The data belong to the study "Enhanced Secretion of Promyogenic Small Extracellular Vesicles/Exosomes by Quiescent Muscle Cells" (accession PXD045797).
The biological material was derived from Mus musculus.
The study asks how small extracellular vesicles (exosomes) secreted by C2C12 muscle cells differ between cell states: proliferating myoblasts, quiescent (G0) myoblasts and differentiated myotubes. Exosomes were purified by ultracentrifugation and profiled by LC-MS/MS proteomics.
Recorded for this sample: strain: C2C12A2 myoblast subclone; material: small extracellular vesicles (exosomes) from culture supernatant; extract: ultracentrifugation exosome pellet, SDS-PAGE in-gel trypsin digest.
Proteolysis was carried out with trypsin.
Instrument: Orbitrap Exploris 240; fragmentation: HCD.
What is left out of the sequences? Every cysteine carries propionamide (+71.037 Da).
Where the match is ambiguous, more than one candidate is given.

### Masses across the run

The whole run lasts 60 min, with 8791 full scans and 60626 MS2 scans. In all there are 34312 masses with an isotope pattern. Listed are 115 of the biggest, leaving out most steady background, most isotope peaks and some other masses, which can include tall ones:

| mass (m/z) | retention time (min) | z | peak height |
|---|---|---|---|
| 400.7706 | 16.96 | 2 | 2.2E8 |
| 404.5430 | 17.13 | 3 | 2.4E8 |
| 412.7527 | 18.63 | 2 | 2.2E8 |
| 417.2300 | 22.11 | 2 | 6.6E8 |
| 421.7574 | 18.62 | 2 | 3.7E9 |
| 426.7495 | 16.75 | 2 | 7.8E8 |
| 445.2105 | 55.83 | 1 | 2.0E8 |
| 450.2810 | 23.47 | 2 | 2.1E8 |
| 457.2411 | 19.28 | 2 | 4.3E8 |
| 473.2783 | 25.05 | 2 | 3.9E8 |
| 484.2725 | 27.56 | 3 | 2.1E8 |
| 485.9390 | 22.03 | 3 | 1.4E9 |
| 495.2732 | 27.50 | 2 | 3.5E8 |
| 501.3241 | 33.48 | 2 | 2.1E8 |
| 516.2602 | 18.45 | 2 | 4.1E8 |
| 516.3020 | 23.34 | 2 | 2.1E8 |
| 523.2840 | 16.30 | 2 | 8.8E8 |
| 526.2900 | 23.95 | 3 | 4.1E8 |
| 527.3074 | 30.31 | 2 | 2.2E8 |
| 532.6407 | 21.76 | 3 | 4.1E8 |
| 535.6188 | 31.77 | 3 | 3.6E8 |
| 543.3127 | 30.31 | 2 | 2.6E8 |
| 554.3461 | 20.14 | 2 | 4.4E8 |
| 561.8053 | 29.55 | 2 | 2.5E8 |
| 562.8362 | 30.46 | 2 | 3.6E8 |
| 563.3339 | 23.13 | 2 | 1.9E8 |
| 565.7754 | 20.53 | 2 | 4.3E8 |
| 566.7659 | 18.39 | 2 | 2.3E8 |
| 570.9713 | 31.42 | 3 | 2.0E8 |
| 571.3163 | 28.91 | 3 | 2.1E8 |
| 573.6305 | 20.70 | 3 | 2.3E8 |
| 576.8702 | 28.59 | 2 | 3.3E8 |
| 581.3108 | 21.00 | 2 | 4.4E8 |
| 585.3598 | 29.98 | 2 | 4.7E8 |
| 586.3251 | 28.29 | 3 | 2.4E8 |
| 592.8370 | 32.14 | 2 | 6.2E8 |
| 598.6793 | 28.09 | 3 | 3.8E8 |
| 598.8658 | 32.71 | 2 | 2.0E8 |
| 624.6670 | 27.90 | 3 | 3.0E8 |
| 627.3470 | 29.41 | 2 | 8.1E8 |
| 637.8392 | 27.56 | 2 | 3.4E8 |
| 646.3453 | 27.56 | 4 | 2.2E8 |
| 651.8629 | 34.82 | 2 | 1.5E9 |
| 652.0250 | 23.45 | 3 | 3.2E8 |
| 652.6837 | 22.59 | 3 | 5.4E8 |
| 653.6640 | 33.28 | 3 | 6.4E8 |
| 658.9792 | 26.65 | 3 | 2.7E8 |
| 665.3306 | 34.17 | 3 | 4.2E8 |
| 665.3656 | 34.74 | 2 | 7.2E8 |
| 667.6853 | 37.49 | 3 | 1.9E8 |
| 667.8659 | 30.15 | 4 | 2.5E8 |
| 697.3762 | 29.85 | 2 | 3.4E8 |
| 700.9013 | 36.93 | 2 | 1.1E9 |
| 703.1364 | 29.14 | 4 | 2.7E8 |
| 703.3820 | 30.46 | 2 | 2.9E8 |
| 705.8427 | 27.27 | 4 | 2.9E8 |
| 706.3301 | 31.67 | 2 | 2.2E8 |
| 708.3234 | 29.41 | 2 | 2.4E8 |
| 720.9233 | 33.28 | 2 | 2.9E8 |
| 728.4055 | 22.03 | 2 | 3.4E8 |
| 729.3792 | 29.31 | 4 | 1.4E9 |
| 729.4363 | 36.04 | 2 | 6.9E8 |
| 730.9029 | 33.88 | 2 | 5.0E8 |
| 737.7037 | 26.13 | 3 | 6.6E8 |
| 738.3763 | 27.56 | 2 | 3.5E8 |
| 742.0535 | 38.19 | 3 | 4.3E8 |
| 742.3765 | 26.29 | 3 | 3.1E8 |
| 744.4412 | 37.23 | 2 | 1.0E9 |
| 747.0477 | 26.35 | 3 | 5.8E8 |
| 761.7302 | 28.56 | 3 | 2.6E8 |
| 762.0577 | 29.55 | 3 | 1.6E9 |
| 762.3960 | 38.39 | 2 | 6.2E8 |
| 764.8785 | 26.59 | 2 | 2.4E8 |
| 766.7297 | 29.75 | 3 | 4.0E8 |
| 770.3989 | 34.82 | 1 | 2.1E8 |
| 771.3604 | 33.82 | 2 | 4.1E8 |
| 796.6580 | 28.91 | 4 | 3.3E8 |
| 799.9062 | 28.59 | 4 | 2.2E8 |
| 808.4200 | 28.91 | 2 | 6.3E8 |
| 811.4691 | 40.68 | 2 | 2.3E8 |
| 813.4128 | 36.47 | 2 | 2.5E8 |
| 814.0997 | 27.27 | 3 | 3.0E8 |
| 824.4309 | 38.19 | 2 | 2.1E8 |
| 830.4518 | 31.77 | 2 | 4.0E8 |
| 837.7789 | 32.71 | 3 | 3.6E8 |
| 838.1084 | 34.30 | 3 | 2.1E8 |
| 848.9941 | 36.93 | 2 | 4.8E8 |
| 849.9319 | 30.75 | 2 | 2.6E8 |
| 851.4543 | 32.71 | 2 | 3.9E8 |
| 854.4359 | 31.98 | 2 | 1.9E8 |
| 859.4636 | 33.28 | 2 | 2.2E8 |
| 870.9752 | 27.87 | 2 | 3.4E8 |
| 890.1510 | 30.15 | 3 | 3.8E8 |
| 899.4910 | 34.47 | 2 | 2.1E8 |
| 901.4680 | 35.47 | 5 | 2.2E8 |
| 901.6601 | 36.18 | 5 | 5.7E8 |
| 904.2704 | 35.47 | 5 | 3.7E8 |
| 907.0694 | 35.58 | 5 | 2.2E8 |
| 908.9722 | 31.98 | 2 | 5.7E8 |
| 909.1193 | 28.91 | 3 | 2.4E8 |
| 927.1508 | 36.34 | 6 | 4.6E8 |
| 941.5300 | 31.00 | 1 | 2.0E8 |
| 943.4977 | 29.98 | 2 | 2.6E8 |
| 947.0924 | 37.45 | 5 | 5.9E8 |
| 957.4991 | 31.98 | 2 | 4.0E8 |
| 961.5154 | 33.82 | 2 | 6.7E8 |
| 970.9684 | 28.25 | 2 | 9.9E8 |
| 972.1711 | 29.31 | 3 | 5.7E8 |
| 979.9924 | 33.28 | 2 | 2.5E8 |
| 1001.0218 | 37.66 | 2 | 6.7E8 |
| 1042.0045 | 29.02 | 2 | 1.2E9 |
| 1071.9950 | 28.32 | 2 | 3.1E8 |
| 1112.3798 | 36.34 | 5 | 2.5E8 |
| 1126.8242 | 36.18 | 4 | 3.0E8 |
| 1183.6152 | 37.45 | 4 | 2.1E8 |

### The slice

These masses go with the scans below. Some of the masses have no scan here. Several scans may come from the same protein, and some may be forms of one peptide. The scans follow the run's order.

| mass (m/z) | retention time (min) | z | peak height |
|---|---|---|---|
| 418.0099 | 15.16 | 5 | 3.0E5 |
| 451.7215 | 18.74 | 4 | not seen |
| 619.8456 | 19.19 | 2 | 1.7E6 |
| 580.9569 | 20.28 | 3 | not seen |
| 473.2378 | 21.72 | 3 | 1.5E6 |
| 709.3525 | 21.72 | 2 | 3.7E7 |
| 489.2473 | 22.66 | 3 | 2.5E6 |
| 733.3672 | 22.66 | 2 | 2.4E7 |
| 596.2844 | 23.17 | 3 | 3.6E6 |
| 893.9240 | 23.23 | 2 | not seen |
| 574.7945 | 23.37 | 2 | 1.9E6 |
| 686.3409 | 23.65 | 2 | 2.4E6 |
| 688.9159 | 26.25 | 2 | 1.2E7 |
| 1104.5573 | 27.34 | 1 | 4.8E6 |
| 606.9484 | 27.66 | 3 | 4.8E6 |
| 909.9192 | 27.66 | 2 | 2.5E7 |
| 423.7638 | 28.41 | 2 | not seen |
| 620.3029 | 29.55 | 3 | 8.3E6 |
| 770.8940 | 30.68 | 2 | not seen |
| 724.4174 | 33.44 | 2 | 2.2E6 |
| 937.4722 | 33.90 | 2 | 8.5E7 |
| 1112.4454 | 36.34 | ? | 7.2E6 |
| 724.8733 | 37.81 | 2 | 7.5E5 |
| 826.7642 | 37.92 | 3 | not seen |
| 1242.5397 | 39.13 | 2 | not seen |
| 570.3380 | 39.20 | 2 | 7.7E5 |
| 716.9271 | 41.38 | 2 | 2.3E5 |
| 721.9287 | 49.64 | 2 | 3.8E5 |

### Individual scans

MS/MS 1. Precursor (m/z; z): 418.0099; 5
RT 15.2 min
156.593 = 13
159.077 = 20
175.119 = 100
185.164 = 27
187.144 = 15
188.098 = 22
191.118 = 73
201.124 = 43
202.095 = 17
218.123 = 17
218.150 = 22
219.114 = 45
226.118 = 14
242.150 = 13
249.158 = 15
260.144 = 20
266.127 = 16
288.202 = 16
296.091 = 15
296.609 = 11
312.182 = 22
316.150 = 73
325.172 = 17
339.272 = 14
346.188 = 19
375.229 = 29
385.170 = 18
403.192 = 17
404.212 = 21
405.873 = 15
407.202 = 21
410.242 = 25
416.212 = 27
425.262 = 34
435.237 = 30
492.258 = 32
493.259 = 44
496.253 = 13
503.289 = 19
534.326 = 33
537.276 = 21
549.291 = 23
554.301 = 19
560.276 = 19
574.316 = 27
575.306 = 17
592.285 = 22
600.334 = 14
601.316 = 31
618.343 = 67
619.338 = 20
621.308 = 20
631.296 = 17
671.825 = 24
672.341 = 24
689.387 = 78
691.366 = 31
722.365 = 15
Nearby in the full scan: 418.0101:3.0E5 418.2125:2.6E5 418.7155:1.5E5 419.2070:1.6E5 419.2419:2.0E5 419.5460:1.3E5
Likeliest peptide: HQHLDLSSSDKFHELHR (prob. 0.99)
Marked peaks: 156.593 [y2^2], 175.119 [y1], 202.095 [b3^2], 266.127 [b2], 312.182 [y2], 316.150 [b5^2], 346.188 [y5^2], 385.170 [b3-18], 407.202 [b7-18^2], 416.212 [b7^2], 425.262 [y3], 537.276 [y4-17], 554.301 [y4], 592.285 [b15^3], 631.296 [b5], 671.825 [y11^2], 691.366 [y5]

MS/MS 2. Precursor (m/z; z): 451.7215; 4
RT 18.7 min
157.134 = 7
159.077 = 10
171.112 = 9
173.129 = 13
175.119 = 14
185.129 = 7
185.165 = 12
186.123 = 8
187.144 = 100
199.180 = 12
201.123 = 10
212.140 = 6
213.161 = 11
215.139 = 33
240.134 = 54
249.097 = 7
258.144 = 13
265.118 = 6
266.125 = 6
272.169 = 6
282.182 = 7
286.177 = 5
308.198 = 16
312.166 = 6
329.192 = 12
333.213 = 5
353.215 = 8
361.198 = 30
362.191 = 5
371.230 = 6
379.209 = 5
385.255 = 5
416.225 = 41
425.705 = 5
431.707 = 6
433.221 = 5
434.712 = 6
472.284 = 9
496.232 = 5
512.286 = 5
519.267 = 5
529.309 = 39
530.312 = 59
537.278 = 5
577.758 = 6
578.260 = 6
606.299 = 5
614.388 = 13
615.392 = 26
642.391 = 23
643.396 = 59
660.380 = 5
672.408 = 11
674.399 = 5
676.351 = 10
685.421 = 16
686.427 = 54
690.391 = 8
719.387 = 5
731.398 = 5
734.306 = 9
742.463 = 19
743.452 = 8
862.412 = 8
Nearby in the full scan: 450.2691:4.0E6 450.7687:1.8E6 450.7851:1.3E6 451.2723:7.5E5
Likeliest peptide: QHLASIYEKEEDWR (prob. 0.90)
Marked peaks: 175.119 [y1], 249.097 [b2-17], 266.125 [b2], 361.198 [y2], 379.209 [b3], 431.707 [y6^2], 433.221 [b4-17], 496.232 [y7^2], 519.267 [b5-18], 537.278 [b5], 577.758 [y8^2], 578.260 [y8^2 iso1], 734.306 [y5], 862.412 [y6]
Looks chimeric with: GTVLLSGPR/2 at m/z 450.27, with 159.077 [b2], 258.144 [b3], 272.169 [y2], 329.192 [y3], 371.230 [b4], 416.225 [y4], 529.309 [y5], 642.391 [y6]

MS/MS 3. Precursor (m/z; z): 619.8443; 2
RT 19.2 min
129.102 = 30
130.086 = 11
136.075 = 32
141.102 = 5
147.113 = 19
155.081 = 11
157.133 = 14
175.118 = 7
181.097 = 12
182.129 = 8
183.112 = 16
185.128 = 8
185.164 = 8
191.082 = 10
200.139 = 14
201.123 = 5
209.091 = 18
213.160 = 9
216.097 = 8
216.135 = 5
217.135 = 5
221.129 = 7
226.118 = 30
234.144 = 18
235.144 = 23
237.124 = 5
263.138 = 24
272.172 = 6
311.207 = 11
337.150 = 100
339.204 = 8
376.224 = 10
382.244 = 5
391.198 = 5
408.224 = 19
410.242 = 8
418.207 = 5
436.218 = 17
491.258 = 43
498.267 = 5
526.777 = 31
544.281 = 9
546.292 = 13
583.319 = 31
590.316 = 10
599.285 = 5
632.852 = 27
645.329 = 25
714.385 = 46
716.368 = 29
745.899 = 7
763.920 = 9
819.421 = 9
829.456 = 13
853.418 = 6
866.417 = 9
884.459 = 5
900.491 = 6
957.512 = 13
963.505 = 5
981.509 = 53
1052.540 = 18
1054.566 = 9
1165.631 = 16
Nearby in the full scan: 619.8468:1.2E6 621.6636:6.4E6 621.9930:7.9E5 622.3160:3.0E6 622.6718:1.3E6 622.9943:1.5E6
Likeliest peptide: ALPGALATSGQPR (prob. 0.99)
Marked peaks: 157.133 [a2], 175.118 [y1], 185.128 [b2], 272.172 [y2], 311.207 [a4], 339.204 [b4], 382.244 [a5], 410.242 [b5], 544.281 [y5], 645.329 [y6], 716.368 [y7], 829.456 [y8], 900.491 [y9], 957.512 [y10], 1054.566 [y11]

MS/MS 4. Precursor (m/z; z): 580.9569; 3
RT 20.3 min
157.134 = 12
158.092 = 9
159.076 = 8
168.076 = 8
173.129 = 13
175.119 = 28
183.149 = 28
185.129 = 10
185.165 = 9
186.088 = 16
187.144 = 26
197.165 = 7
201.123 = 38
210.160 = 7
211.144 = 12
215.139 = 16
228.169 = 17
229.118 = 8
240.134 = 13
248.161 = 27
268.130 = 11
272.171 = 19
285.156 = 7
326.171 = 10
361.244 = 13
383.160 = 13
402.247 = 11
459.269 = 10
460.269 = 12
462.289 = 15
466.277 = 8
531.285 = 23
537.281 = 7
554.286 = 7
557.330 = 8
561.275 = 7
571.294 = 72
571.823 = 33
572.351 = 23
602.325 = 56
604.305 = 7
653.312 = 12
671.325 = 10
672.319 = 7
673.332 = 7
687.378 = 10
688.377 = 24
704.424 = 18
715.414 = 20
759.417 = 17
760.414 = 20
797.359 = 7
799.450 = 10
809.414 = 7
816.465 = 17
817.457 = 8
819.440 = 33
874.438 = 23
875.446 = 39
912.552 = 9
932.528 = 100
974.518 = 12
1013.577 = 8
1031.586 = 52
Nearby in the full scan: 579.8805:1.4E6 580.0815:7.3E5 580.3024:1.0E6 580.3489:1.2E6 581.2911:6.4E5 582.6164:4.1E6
Likeliest peptide: M(ox)KTQYEQTLAELNR (prob. 0.99)
Marked peaks: 158.092 [y1-17], 175.119 [y1], 402.247 [y3], 531.285 [y4], 537.281 [y9^2], 561.275 [b9-18^2], 602.325 [y5], 604.305 [b5-64], 715.414 [y6], 797.359 [b6], 816.465 [y7]

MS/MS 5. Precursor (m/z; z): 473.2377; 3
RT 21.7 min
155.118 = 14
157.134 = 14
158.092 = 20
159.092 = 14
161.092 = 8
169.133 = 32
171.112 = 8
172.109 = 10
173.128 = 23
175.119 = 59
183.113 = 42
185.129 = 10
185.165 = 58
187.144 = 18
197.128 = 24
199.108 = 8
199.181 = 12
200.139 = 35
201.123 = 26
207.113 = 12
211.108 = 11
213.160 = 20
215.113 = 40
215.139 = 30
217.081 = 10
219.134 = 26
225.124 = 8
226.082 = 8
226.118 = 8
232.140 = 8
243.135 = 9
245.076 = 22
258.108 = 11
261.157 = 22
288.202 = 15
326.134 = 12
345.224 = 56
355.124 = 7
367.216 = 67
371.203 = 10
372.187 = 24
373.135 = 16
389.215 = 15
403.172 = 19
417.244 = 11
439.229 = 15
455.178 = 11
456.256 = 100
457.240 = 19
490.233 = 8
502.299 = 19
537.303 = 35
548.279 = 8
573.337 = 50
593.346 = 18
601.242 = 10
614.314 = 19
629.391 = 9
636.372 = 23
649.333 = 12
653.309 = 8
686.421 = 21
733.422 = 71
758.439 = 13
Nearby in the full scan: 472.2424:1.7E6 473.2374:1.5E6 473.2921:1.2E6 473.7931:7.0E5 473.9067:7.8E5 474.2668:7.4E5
Likeliest peptide: EVDEQMLAIQNK (prob. 0.99)
Marked peaks: 201.123 [a2], 211.108 [b2-18], 261.157 [y2], 326.134 [b3-18], 371.203 [y3-18], 372.187 [y3-17], 389.215 [y3], 455.178 [b4-18], 502.299 [y4], 573.337 [y5], 601.242 [b5], 686.421 [y6]

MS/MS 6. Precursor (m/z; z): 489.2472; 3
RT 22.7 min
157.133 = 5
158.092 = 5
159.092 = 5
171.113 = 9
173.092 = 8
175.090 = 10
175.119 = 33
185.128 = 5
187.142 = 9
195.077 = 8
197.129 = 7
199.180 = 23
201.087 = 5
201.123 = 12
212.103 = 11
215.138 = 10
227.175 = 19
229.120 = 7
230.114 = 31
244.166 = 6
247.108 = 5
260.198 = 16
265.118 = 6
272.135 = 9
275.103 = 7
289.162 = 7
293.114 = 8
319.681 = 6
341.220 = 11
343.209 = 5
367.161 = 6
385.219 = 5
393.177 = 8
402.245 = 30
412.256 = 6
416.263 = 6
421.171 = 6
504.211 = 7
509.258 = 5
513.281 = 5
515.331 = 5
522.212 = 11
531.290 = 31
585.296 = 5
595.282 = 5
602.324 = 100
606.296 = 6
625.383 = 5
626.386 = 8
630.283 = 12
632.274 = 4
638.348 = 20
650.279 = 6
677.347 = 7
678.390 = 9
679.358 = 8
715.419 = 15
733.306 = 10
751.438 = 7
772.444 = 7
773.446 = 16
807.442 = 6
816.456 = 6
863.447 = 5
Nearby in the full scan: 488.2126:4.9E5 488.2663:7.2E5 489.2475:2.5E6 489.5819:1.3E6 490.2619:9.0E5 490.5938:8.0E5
Against scan 4, this peptide measures about 275.13 Da lighter. The peaks in common include that scan's y1, y3, y4, y5, y6 and y7.
Likeliest peptide: TQYEQTLAELNR (prob. 0.99)
Marked peaks: 157.133 [internal-LA-28], 158.092 [y1-17], 173.092 [internal-AE-28], 175.119 [y1], 185.128 [internal-LA], 197.129 [internal-TL-18], 201.087 [internal-AE], 212.103 [b2-18], 215.138 [internal-TL], 230.114 [b2], 265.118 [internal-YE-28], 272.135 [y2-17], 275.103 [internal-YE-18], 289.162 [y2], 293.114 [internal-YE], 385.219 [y3-17], 393.177 [b3], 402.245 [y3], 421.171 [internal-QYE], 504.211 [b4-18], 513.281 [y4-18], 531.290 [y4], 585.296 [y5-17], 602.324 [y5], 632.274 [b5-18], 650.279 [b5], 715.419 [y6], 733.306 [b6-18], 816.456 [y7]

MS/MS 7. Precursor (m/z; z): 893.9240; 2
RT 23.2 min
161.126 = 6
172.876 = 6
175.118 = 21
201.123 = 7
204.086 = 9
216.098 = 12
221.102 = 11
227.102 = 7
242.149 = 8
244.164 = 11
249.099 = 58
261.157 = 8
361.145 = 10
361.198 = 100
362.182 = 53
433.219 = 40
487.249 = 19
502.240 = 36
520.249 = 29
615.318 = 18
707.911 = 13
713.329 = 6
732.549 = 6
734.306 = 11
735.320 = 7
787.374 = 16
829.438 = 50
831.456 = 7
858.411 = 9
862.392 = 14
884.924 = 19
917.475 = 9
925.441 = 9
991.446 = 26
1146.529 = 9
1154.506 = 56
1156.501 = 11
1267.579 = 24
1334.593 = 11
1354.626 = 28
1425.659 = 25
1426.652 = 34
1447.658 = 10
Compared with scan 2, this peptide measures about 17.02 Da lighter. Shared peaks include scan 2's y1, y2, y5 and y6. Moved by the same mass: that scan's b2 to 249.099, b3 to 362.182, b5 to 520.249.
Likeliest peptide: (pyro)-QHLASIYEKEEDWR (prob. 0.99)
Marked peaks: 175.118 [y1], 201.123 [internal-SI], 221.102 [a2], 249.099 [b2], 361.198 [y2], 362.182 [b3], 433.219 [b4], 502.240 [b5-18], 520.249 [b5], 615.318 [b6-18], 713.329 [y11^2], 734.306 [y5], 862.392 [y6], 884.924 [parent-18^2], 925.441 [b8], 991.446 [y7], 1154.506 [y8], 1267.579 [y9], 1354.626 [y10], 1425.659 [y11], 1426.652 [b12]

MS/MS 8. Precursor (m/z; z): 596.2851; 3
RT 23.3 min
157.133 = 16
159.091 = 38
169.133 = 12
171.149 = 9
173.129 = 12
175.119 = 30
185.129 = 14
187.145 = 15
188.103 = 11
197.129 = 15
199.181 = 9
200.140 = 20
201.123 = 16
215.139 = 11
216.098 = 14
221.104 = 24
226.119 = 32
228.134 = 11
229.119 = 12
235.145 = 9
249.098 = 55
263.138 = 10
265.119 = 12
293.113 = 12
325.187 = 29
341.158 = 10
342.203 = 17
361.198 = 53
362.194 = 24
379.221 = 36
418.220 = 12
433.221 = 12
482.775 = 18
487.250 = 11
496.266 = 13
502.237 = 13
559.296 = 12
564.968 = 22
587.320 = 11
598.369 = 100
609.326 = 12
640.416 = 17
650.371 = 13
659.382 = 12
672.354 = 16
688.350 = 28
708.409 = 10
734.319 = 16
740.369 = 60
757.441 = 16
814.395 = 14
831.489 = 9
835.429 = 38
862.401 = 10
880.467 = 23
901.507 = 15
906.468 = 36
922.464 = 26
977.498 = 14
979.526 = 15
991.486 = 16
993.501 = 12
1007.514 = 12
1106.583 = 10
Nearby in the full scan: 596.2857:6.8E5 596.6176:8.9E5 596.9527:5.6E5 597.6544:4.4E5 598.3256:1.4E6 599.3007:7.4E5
The same neutral mass as scan 7, in a different charge state and at about the same time. The peaks in common include scan 7's b2, b4, y1, y2, y5 and y6.
Likeliest peptide: (pyro)-QHLASIYEKEEDWR (prob. 0.90)
Marked peaks: 159.091 [imm W], 175.119 [y1], 221.104 [a2], 249.098 [b2], 361.198 [y2], 433.221 [b4], 502.237 [b5-18], 734.319 [y5], 862.401 [y6]

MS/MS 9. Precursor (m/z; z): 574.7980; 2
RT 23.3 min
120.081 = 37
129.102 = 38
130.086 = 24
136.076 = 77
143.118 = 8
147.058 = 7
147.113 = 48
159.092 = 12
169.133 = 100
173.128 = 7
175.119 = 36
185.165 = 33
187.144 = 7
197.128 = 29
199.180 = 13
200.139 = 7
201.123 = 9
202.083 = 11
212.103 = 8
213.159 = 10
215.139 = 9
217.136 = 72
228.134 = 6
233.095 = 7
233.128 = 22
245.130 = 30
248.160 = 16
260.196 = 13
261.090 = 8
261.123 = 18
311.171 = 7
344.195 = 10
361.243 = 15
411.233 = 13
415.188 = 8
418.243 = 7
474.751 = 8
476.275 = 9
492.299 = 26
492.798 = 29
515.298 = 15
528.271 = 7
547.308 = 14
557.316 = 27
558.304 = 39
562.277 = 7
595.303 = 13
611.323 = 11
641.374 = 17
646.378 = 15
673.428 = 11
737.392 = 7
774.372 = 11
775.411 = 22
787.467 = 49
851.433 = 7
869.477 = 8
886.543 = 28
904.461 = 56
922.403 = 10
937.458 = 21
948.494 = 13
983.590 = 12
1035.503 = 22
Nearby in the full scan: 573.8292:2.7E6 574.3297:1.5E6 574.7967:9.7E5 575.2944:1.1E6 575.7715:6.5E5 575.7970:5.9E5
Likeliest peptide: unidentified

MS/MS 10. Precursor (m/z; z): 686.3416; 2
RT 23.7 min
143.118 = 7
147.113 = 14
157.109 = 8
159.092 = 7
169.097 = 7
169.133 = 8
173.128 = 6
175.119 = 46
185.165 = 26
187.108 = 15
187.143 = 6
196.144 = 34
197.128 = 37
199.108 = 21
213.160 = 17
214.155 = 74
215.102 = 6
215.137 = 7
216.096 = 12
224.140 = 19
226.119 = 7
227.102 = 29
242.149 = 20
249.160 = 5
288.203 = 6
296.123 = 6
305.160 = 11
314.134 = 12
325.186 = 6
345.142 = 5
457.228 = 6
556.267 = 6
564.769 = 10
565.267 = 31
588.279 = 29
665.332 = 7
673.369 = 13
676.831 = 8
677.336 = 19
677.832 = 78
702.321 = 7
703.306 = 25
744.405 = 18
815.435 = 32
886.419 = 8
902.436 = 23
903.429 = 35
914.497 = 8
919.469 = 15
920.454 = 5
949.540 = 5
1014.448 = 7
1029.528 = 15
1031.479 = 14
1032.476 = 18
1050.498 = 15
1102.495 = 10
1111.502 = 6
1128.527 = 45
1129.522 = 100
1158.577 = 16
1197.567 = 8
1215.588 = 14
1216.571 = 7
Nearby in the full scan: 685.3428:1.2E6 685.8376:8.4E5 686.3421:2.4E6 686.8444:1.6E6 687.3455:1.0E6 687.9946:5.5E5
Likeliest peptide: RISEQFSAMFR (prob. 0.99)
Marked peaks: 157.109 [y1-18], 175.119 [y1], 305.160 [y2-17], 345.142 [internal-SEQ], 677.336 [parent-18^2], 677.832 [parent-17^2], 886.419 [y7], 902.436 [b8-17], 919.469 [b8], 1032.476 [b9-18], 1050.498 [b9], 1102.495 [y9], 1197.567 [b10], 1215.588 [y10]
Looks chimeric with: QLPESLNSYYR/2 at m/z 685.34, with 242.149 [b2], 588.279 [y4], 702.321 [y5], 1031.479 [y8], 1128.527 [y9]

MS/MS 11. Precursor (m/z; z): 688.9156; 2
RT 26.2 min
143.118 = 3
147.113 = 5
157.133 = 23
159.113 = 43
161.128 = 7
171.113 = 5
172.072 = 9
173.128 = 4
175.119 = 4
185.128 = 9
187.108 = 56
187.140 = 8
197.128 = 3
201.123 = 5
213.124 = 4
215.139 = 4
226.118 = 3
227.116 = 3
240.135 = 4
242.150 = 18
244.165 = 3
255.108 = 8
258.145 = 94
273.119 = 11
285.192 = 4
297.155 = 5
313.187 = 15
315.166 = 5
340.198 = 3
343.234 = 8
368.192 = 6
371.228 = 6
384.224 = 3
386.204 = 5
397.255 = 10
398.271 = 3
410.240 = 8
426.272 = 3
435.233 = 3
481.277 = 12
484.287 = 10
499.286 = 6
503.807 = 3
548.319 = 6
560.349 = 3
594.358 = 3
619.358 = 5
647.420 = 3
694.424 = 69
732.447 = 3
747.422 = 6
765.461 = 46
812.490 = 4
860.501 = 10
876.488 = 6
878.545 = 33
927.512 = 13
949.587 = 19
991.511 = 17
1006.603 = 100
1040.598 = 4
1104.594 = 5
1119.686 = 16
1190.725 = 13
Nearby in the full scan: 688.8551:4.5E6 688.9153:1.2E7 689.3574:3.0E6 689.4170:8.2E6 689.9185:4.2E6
Likeliest peptide: SVAIGALAPLSHLK (prob. 0.99)
Marked peaks: 143.118 [internal-VA-28], 147.113 [y1], 157.133 [internal-AI-28], 159.113 [a2], 171.113 [internal-VA], 173.128 [internal-LS-28], 185.128 [internal-AI], 187.108 [b2], 201.123 [internal-LS], 240.135 [b3-18], 242.150 [internal-AIG], 258.145 [b3], 313.187 [internal-AIGA], 343.234 [a4], 371.228 [b4], 397.255 [y3], 410.240 [b5-18], 435.233 [internal-PLSH], 481.277 [b6-18], 484.287 [y4], 499.286 [b6], 503.807 [y10^2], 548.319 [internal-PLSHL], 560.349 [y11^2], 594.358 [b7-18], 694.424 [y6], 765.461 [y7], 878.545 [y8], 949.587 [y9], 1006.603 [y10], 1119.686 [y11], 1190.725 [y12]

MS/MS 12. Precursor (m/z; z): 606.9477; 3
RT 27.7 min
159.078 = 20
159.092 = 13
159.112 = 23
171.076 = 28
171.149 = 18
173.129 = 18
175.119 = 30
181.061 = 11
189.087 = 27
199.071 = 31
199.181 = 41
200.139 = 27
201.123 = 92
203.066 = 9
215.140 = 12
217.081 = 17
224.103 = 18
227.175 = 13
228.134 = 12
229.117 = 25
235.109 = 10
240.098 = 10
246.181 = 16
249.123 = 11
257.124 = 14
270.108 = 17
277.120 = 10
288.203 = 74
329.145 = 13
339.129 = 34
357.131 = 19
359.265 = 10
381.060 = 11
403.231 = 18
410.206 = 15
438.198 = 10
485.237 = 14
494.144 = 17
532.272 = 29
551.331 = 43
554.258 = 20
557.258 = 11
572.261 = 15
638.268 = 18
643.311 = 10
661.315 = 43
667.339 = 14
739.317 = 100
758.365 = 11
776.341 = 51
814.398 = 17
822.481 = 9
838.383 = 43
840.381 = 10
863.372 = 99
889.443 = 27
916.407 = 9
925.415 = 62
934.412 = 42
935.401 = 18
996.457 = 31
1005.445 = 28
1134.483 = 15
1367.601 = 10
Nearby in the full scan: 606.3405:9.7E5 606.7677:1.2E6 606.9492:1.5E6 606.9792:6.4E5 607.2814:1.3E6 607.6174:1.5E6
Likeliest peptide: DLQQSIEAASDEEDLR (prob. 0.99)
Marked peaks: 159.078 [internal-AS], 175.119 [y1], 201.123 [a2], 203.066 [internal-SD], 229.117 [b2], 257.124 [internal-QQ], 288.203 [y2], 403.231 [y3], 485.237 [b4], 532.272 [y4], 554.258 [b5-18], 572.261 [b5], 643.311 [y5-18], 661.315 [y5], 667.339 [b6-18], 776.341 [y6], 814.398 [b7], 863.372 [y7], 916.407 [y8-18], 934.412 [y8], 1005.445 [y9], 1134.483 [y10]

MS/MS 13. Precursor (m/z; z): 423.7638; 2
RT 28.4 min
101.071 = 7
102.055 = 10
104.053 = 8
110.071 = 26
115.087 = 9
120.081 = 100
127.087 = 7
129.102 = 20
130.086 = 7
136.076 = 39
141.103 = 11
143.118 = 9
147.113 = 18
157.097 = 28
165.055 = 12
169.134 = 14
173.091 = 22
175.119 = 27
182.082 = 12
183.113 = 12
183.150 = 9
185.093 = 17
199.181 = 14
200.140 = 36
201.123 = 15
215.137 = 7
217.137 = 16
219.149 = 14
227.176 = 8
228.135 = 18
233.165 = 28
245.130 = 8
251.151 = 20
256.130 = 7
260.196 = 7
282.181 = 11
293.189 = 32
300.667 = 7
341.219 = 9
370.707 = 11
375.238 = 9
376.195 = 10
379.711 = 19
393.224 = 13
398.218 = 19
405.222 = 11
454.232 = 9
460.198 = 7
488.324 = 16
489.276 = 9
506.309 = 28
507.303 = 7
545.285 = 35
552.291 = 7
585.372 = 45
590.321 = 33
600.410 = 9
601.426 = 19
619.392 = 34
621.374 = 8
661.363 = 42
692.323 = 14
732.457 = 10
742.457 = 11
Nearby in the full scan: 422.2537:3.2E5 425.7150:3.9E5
Likeliest peptide: NLLLAFR (prob. 0.40)
Marked peaks: 120.081 [imm F], 175.119 [y1], 200.140 [a2], 228.135 [b2], 341.219 [b3], 376.195 [y3-17], 393.224 [y3], 506.309 [y4], 619.392 [y5]

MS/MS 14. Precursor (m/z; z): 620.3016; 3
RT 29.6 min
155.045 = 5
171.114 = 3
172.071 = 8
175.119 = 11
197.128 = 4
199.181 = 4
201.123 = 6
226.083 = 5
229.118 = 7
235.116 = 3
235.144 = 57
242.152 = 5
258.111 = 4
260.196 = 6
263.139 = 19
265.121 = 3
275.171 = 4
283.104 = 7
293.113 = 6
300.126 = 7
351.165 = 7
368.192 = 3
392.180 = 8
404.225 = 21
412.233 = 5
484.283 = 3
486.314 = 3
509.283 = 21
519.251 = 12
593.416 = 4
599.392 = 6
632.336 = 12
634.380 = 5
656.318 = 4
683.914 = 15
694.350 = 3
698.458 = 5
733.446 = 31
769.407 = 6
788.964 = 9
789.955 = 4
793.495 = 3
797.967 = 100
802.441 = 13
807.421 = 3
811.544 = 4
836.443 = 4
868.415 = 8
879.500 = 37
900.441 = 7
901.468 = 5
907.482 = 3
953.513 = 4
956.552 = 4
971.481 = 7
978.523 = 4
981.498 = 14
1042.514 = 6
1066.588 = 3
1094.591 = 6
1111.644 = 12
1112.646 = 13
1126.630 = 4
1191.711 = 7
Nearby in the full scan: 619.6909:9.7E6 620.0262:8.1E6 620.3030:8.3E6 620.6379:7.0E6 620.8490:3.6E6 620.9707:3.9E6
Likeliest peptide: GNQLQEFAAMLM(ox)PHQK (prob. 0.90)
Marked peaks: 155.045 [b2-17], 172.071 [b2], 275.171 [y2], 283.104 [b3-17], 412.233 [y3], 509.283 [y4], 656.318 [y5], 769.407 [y6], 836.443 [y7-64], 900.441 [y7], 907.482 [y8-64], 971.481 [y8], 978.523 [y9-64], 1042.514 [y9]

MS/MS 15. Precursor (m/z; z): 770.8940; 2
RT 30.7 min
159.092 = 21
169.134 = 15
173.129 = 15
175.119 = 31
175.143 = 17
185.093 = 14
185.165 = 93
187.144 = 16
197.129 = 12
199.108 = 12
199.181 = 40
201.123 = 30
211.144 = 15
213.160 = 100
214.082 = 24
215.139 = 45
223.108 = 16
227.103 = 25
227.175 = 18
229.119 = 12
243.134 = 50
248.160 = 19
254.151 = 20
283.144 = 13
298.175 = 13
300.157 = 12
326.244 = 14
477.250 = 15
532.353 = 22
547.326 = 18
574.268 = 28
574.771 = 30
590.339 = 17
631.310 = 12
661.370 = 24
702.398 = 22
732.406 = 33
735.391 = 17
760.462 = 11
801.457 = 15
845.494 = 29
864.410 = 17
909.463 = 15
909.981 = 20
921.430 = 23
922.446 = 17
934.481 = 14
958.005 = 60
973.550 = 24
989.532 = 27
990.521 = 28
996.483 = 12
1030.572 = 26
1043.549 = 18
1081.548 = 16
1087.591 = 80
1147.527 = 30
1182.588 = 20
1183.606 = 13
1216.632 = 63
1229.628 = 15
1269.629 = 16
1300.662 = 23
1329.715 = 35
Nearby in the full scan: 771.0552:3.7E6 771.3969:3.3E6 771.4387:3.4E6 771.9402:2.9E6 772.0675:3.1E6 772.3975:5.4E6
Likeliest peptide: ASLSTFQQMWITK (prob. 0.90)
Marked peaks: 159.092 [imm W], 248.160 [y2], 254.151 [b3-18], 547.326 [y4], 934.481 [y7], 1081.548 [y8], 1182.588 [y9], 1269.629 [y10]

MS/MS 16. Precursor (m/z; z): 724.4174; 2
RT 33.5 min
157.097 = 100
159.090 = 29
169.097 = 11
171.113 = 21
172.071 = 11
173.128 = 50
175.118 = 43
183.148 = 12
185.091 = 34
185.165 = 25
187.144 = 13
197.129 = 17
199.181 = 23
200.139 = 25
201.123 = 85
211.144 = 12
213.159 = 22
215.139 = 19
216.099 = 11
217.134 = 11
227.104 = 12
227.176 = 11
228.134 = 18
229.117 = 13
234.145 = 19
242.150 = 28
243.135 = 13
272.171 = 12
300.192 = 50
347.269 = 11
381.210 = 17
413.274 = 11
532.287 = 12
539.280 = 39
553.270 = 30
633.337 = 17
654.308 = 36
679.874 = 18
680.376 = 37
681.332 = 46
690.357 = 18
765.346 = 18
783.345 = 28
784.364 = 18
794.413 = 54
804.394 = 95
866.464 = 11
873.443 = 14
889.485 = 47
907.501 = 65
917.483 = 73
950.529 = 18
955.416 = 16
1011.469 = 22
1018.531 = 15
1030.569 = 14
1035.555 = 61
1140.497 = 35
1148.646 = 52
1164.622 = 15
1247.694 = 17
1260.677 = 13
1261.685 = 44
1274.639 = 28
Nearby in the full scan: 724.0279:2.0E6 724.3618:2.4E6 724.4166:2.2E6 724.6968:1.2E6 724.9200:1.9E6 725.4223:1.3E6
Likeliest peptide: SLVLQLIQSYQR (prob. 0.99)
Marked peaks: 173.128 [a2], 175.118 [y1], 201.123 [b2], 300.192 [b3], 413.274 [b4], 553.270 [y4], 681.332 [y5], 794.413 [y6], 889.485 [y7-18], 907.501 [y7], 1018.531 [y8-17], 1035.555 [y8], 1148.646 [y9], 1247.694 [y10]

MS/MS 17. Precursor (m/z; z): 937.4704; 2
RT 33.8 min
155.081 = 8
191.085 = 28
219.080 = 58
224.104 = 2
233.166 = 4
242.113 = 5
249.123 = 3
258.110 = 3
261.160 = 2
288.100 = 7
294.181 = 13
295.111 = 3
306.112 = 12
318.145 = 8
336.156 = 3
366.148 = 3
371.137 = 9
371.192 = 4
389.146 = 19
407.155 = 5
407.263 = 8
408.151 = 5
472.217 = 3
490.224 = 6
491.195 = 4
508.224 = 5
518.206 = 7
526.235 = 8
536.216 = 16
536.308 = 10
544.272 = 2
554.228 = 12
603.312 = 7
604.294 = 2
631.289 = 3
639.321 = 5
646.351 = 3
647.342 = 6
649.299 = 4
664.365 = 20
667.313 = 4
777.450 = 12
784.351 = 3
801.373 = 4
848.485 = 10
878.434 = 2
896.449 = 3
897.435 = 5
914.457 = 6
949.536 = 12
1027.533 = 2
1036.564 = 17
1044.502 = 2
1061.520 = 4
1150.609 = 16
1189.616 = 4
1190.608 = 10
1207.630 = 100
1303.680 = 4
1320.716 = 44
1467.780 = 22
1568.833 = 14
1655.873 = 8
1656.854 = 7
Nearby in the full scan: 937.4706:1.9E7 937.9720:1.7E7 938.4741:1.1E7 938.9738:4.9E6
Likeliest peptide: MSSTFIGNSTAIQELFK (prob. 0.50); or M(ox)ASTFIGNSTAIQELFK (prob. 0.40)
Marked peaks, taking the likeliest candidate: 191.085 [a2], 219.080 [b2], 233.166 [internal-FI-28], 249.123 [internal-TF], 258.110 [internal-QE], 261.160 [internal-FI], 288.100 [b3-18], 294.181 [y2], 306.112 [b3], 318.145 [internal-STF-18], 336.156 [internal-STF], 371.192 [internal-IQE], 389.146 [b4-18], 407.155 [b4], 407.263 [y3], 526.235 [a5], 536.216 [b5-18], 536.308 [y4], 554.228 [b5], 646.351 [y5-18], 647.342 [y5-17], 649.299 [b6-18], 664.365 [y5], 667.313 [b6], 777.450 [y6], 848.485 [y7], 949.536 [y8], 1036.564 [y9], 1150.609 [y10], 1189.616 [y11-18], 1190.608 [y11-17], 1207.630 [y11], 1303.680 [y12-17], 1320.716 [y12], 1467.780 [y13], 1568.833 [y14], 1655.873 [y15]

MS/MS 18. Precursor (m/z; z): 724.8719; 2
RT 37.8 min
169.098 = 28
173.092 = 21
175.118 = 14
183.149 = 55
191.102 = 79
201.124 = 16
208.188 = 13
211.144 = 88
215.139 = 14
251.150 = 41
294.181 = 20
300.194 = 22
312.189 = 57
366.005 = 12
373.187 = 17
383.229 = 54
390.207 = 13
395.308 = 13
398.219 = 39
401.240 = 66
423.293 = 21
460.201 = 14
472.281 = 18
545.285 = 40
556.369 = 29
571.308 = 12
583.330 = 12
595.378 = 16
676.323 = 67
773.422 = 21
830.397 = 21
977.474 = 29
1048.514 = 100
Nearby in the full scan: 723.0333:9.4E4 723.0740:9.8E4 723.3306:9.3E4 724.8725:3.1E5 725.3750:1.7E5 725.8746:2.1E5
Likeliest peptide: LHFFMPGFAPLTA (prob. 0.99)
Marked peaks: 169.098 [internal-AP], 173.092 [y2-18], 183.149 [internal-PL-28], 191.102 [y2], 211.144 [internal-PL], 215.139 [internal-LT], 251.150 [b2], 373.187 [internal-PGFA], 383.229 [y4-18], 398.219 [b3], 401.240 [y4], 472.281 [y5], 545.285 [b4], 676.323 [b5], 773.422 [y8], 830.397 [b7], 977.474 [b8], 1048.514 [b9]

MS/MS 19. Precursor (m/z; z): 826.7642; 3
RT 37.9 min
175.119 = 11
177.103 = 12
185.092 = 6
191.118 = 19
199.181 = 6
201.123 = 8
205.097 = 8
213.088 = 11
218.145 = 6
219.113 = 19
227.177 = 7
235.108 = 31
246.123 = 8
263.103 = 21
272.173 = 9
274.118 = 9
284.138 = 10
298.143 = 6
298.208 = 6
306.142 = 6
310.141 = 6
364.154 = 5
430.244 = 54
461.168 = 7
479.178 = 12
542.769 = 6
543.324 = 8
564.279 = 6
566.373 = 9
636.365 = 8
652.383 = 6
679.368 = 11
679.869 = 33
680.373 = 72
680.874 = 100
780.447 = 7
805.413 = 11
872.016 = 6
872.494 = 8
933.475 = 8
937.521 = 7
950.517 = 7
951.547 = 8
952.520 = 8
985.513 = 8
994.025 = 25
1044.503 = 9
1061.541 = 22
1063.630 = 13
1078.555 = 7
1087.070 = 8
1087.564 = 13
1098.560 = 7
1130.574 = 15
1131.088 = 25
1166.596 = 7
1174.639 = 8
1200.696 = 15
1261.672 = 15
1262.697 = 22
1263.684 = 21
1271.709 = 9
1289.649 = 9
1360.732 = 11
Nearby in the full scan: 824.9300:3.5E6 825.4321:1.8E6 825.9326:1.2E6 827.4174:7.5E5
Likeliest peptide: FASWDEMNLLAHGLLQLGHGLR (prob. 0.90)
Marked peaks: 175.119 [y1], 191.118 [a2], 219.113 [b2], 306.142 [b3], 636.365 [y12^2], 652.383 [y6], 780.447 [y7], 985.513 [y18-17^2], 994.025 [y18^2], 1063.630 [y10], 1078.555 [y19-17^2], 1087.070 [y19^2], 1087.564 [y19^2 iso1], 1130.574 [y20^2], 1200.696 [y11], 1271.709 [y12]

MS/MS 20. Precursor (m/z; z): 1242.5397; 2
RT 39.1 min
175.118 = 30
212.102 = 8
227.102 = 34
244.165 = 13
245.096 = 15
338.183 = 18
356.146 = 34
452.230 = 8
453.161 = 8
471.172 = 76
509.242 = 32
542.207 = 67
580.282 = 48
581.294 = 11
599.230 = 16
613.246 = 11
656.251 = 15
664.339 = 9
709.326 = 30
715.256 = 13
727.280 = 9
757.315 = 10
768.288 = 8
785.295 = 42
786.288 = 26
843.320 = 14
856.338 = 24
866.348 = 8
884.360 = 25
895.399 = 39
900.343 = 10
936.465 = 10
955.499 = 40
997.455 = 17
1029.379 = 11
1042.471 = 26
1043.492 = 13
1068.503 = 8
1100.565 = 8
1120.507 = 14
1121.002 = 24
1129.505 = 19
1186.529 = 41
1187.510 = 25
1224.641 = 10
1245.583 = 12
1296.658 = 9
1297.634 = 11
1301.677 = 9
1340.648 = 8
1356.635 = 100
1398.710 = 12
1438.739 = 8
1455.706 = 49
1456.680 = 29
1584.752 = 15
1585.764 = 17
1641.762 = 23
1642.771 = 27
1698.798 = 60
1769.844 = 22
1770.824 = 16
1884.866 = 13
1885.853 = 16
Likeliest peptide: (ac)-MAPEEDAGGEVLGGSFWEAGNYR (prob. 0.98)
Marked peaks: 175.118 [y1], 227.102 [internal-PE], 245.096 [b2], 338.183 [y2], 356.146 [internal-PEE], 452.230 [y3], 471.172 [internal-PEED], 509.242 [y4], 542.207 [internal-PEEDA], 580.282 [y5], 599.230 [internal-PEEDAG], 709.326 [y6], 715.256 [b6], 768.288 [b7-18], 786.288 [b7], 843.320 [b8], 895.399 [y7], 900.343 [b9], 1029.379 [b10], 1042.471 [y8], 1120.507 [y21^2], 1121.002 [y21^2 iso1], 1129.505 [y9], 1186.529 [y10], 1356.635 [y12], 1455.706 [y13], 1584.752 [y14], 1585.764 [y14 iso1], 1641.762 [y15], 1642.771 [y15 iso1], 1698.798 [y16], 1769.844 [y17], 1884.866 [y18]

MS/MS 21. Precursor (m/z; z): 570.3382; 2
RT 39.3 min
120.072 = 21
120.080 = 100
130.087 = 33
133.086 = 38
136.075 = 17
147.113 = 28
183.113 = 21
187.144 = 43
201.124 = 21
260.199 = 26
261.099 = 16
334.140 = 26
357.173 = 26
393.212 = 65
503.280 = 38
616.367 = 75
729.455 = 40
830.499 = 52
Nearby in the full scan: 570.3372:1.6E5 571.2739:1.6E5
Likeliest peptide: (pyro)-QVVTLLNELK (prob. 0.95)
Marked peaks: 130.087 [y1-17], 147.113 [y1], 183.113 [a2], 201.124 [internal-VT], 260.199 [y2], 393.212 [b4-18], 503.280 [y4], 616.367 [y5], 729.455 [y6], 830.499 [y7]

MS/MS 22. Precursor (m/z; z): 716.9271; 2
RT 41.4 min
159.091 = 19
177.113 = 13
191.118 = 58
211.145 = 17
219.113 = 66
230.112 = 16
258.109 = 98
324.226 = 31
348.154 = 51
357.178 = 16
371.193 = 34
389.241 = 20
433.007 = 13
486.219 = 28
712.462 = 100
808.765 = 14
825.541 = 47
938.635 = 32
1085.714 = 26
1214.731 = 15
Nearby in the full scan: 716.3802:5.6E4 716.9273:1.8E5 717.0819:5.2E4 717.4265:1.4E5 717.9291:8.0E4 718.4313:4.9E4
Likeliest peptide: FAEFLLPLLIEK (prob. 0.99)
Marked peaks: 191.118 [a2], 211.145 [internal-LP], 219.113 [b2], 324.226 [internal-LLP], 348.154 [b3], 389.241 [y3], 712.462 [y6], 825.541 [y7], 938.635 [y8], 1085.714 [y9], 1214.731 [y10]

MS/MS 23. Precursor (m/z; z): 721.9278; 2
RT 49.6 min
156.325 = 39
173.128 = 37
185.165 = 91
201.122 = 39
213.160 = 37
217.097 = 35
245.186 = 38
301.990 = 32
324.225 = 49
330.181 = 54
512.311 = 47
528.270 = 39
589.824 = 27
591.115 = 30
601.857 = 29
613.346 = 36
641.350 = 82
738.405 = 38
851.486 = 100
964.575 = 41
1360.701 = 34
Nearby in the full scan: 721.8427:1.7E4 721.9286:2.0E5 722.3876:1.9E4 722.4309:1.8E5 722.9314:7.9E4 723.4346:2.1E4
Likeliest peptide: LVAEDIPLLFSLL (prob. 0.99)
Marked peaks: 173.128 [internal-SL-28], 185.165 [a2], 201.122 [internal-SL], 213.160 [b2], 245.186 [y2], 324.225 [internal-IPL], 528.270 [b5], 641.350 [b6], 738.405 [b7], 851.486 [b8], 964.575 [b9]

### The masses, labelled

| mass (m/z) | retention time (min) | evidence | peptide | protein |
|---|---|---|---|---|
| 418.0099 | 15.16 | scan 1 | HQHLDLSSSDKFHELHR | Pacsin3 |
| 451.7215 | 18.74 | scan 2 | QHLASIYEKEEDWR | Cops4 |
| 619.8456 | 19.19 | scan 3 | ALPGALATSGQPR | Islr |
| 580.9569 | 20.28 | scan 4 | M(ox)KTQYEQTLAELNR | Pacsin3 |
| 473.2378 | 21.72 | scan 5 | EVDEQMLAIQNK | Tubb6 |
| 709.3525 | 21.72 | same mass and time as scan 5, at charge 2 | EVDEQMLAIQNK | Tubb6 |
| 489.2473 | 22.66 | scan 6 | TQYEQTLAELNR | Pacsin3 |
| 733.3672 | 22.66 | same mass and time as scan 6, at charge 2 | TQYEQTLAELNR | Pacsin3 |
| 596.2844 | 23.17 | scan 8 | (pyro)-QHLASIYEKEEDWR | Cops4 |
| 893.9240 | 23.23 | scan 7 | (pyro)-QHLASIYEKEEDWR | Cops4 |
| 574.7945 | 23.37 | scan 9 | no label | - |
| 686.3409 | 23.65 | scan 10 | RISEQFSAMFR | Tubb6 |
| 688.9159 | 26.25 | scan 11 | SVAIGALAPLSHLK | Islr |
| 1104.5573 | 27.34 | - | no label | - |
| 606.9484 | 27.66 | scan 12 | DLQQSIEAASDEEDLR | Pacsin3 |
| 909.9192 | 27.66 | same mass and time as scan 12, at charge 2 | DLQQSIEAASDEEDLR | Pacsin3 |
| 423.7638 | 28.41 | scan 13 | NLLLAFR (only a guess) | Mms19, if the peptide is right |
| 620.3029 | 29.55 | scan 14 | GNQLQEFAAMLM(ox)PHQK | Cops4 |
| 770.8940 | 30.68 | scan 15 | ASLSTFQQMWITK | Acta1 |
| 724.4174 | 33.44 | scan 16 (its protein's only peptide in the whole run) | SLVLQLIQSYQR | Senp3 (rests on one peptide) |
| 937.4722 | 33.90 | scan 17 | MSSTFIGNSTAIQELFK (only a guess) | - |
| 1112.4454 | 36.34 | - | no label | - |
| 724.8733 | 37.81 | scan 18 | LHFFMPGFAPLTA | Tubb6 (or a close relative) |
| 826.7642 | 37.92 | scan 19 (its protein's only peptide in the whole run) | FASWDEMNLLAHGLLQLGHGLR | Angptl4 (rests on one peptide) |
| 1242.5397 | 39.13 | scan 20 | (ac)-MAPEEDAGGEVLGGSFWEAGNYR | Pacsin3 |
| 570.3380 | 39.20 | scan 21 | (pyro)-QVVTLLNELK | Acaa1a (or a close relative) |
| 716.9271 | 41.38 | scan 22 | FAEFLLPLLIEK | Mms19 |
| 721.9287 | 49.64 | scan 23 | LVAEDIPLLFSLL | Dync1h1 |

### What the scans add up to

- Scans 1, 4, 6, 12 and 20: 5 peptides of Protein kinase C and casein kinase II substrate protein 3 (Pacsin3, Q99JB8). These scans cover residues 1-23, 202-215 and 250-282 of its 424 residues.
- Scans 2, 7, 8 and 14: 2 peptides of COP9 signalosome complex subunit 4 (Cops4, O88544). These scans cover residues 108-121 and 275-290 of its 406 residues.
- Scans 3 and 11: 2 peptides of Immunoglobulin superfamily containing leucine-rich repeat protein (Islr, Q6GU68). These scans cover residues 88-101 and 291-303 of its 428 residues.
- Scans 5, 10 and 18: 3 peptides of Tubulin beta-6 chain (Tubb6, Q922F4). These scans cover residues 263-275, 325-336 and 380-390 of its 447 residues. 1 of the peptides could also come from a close relative.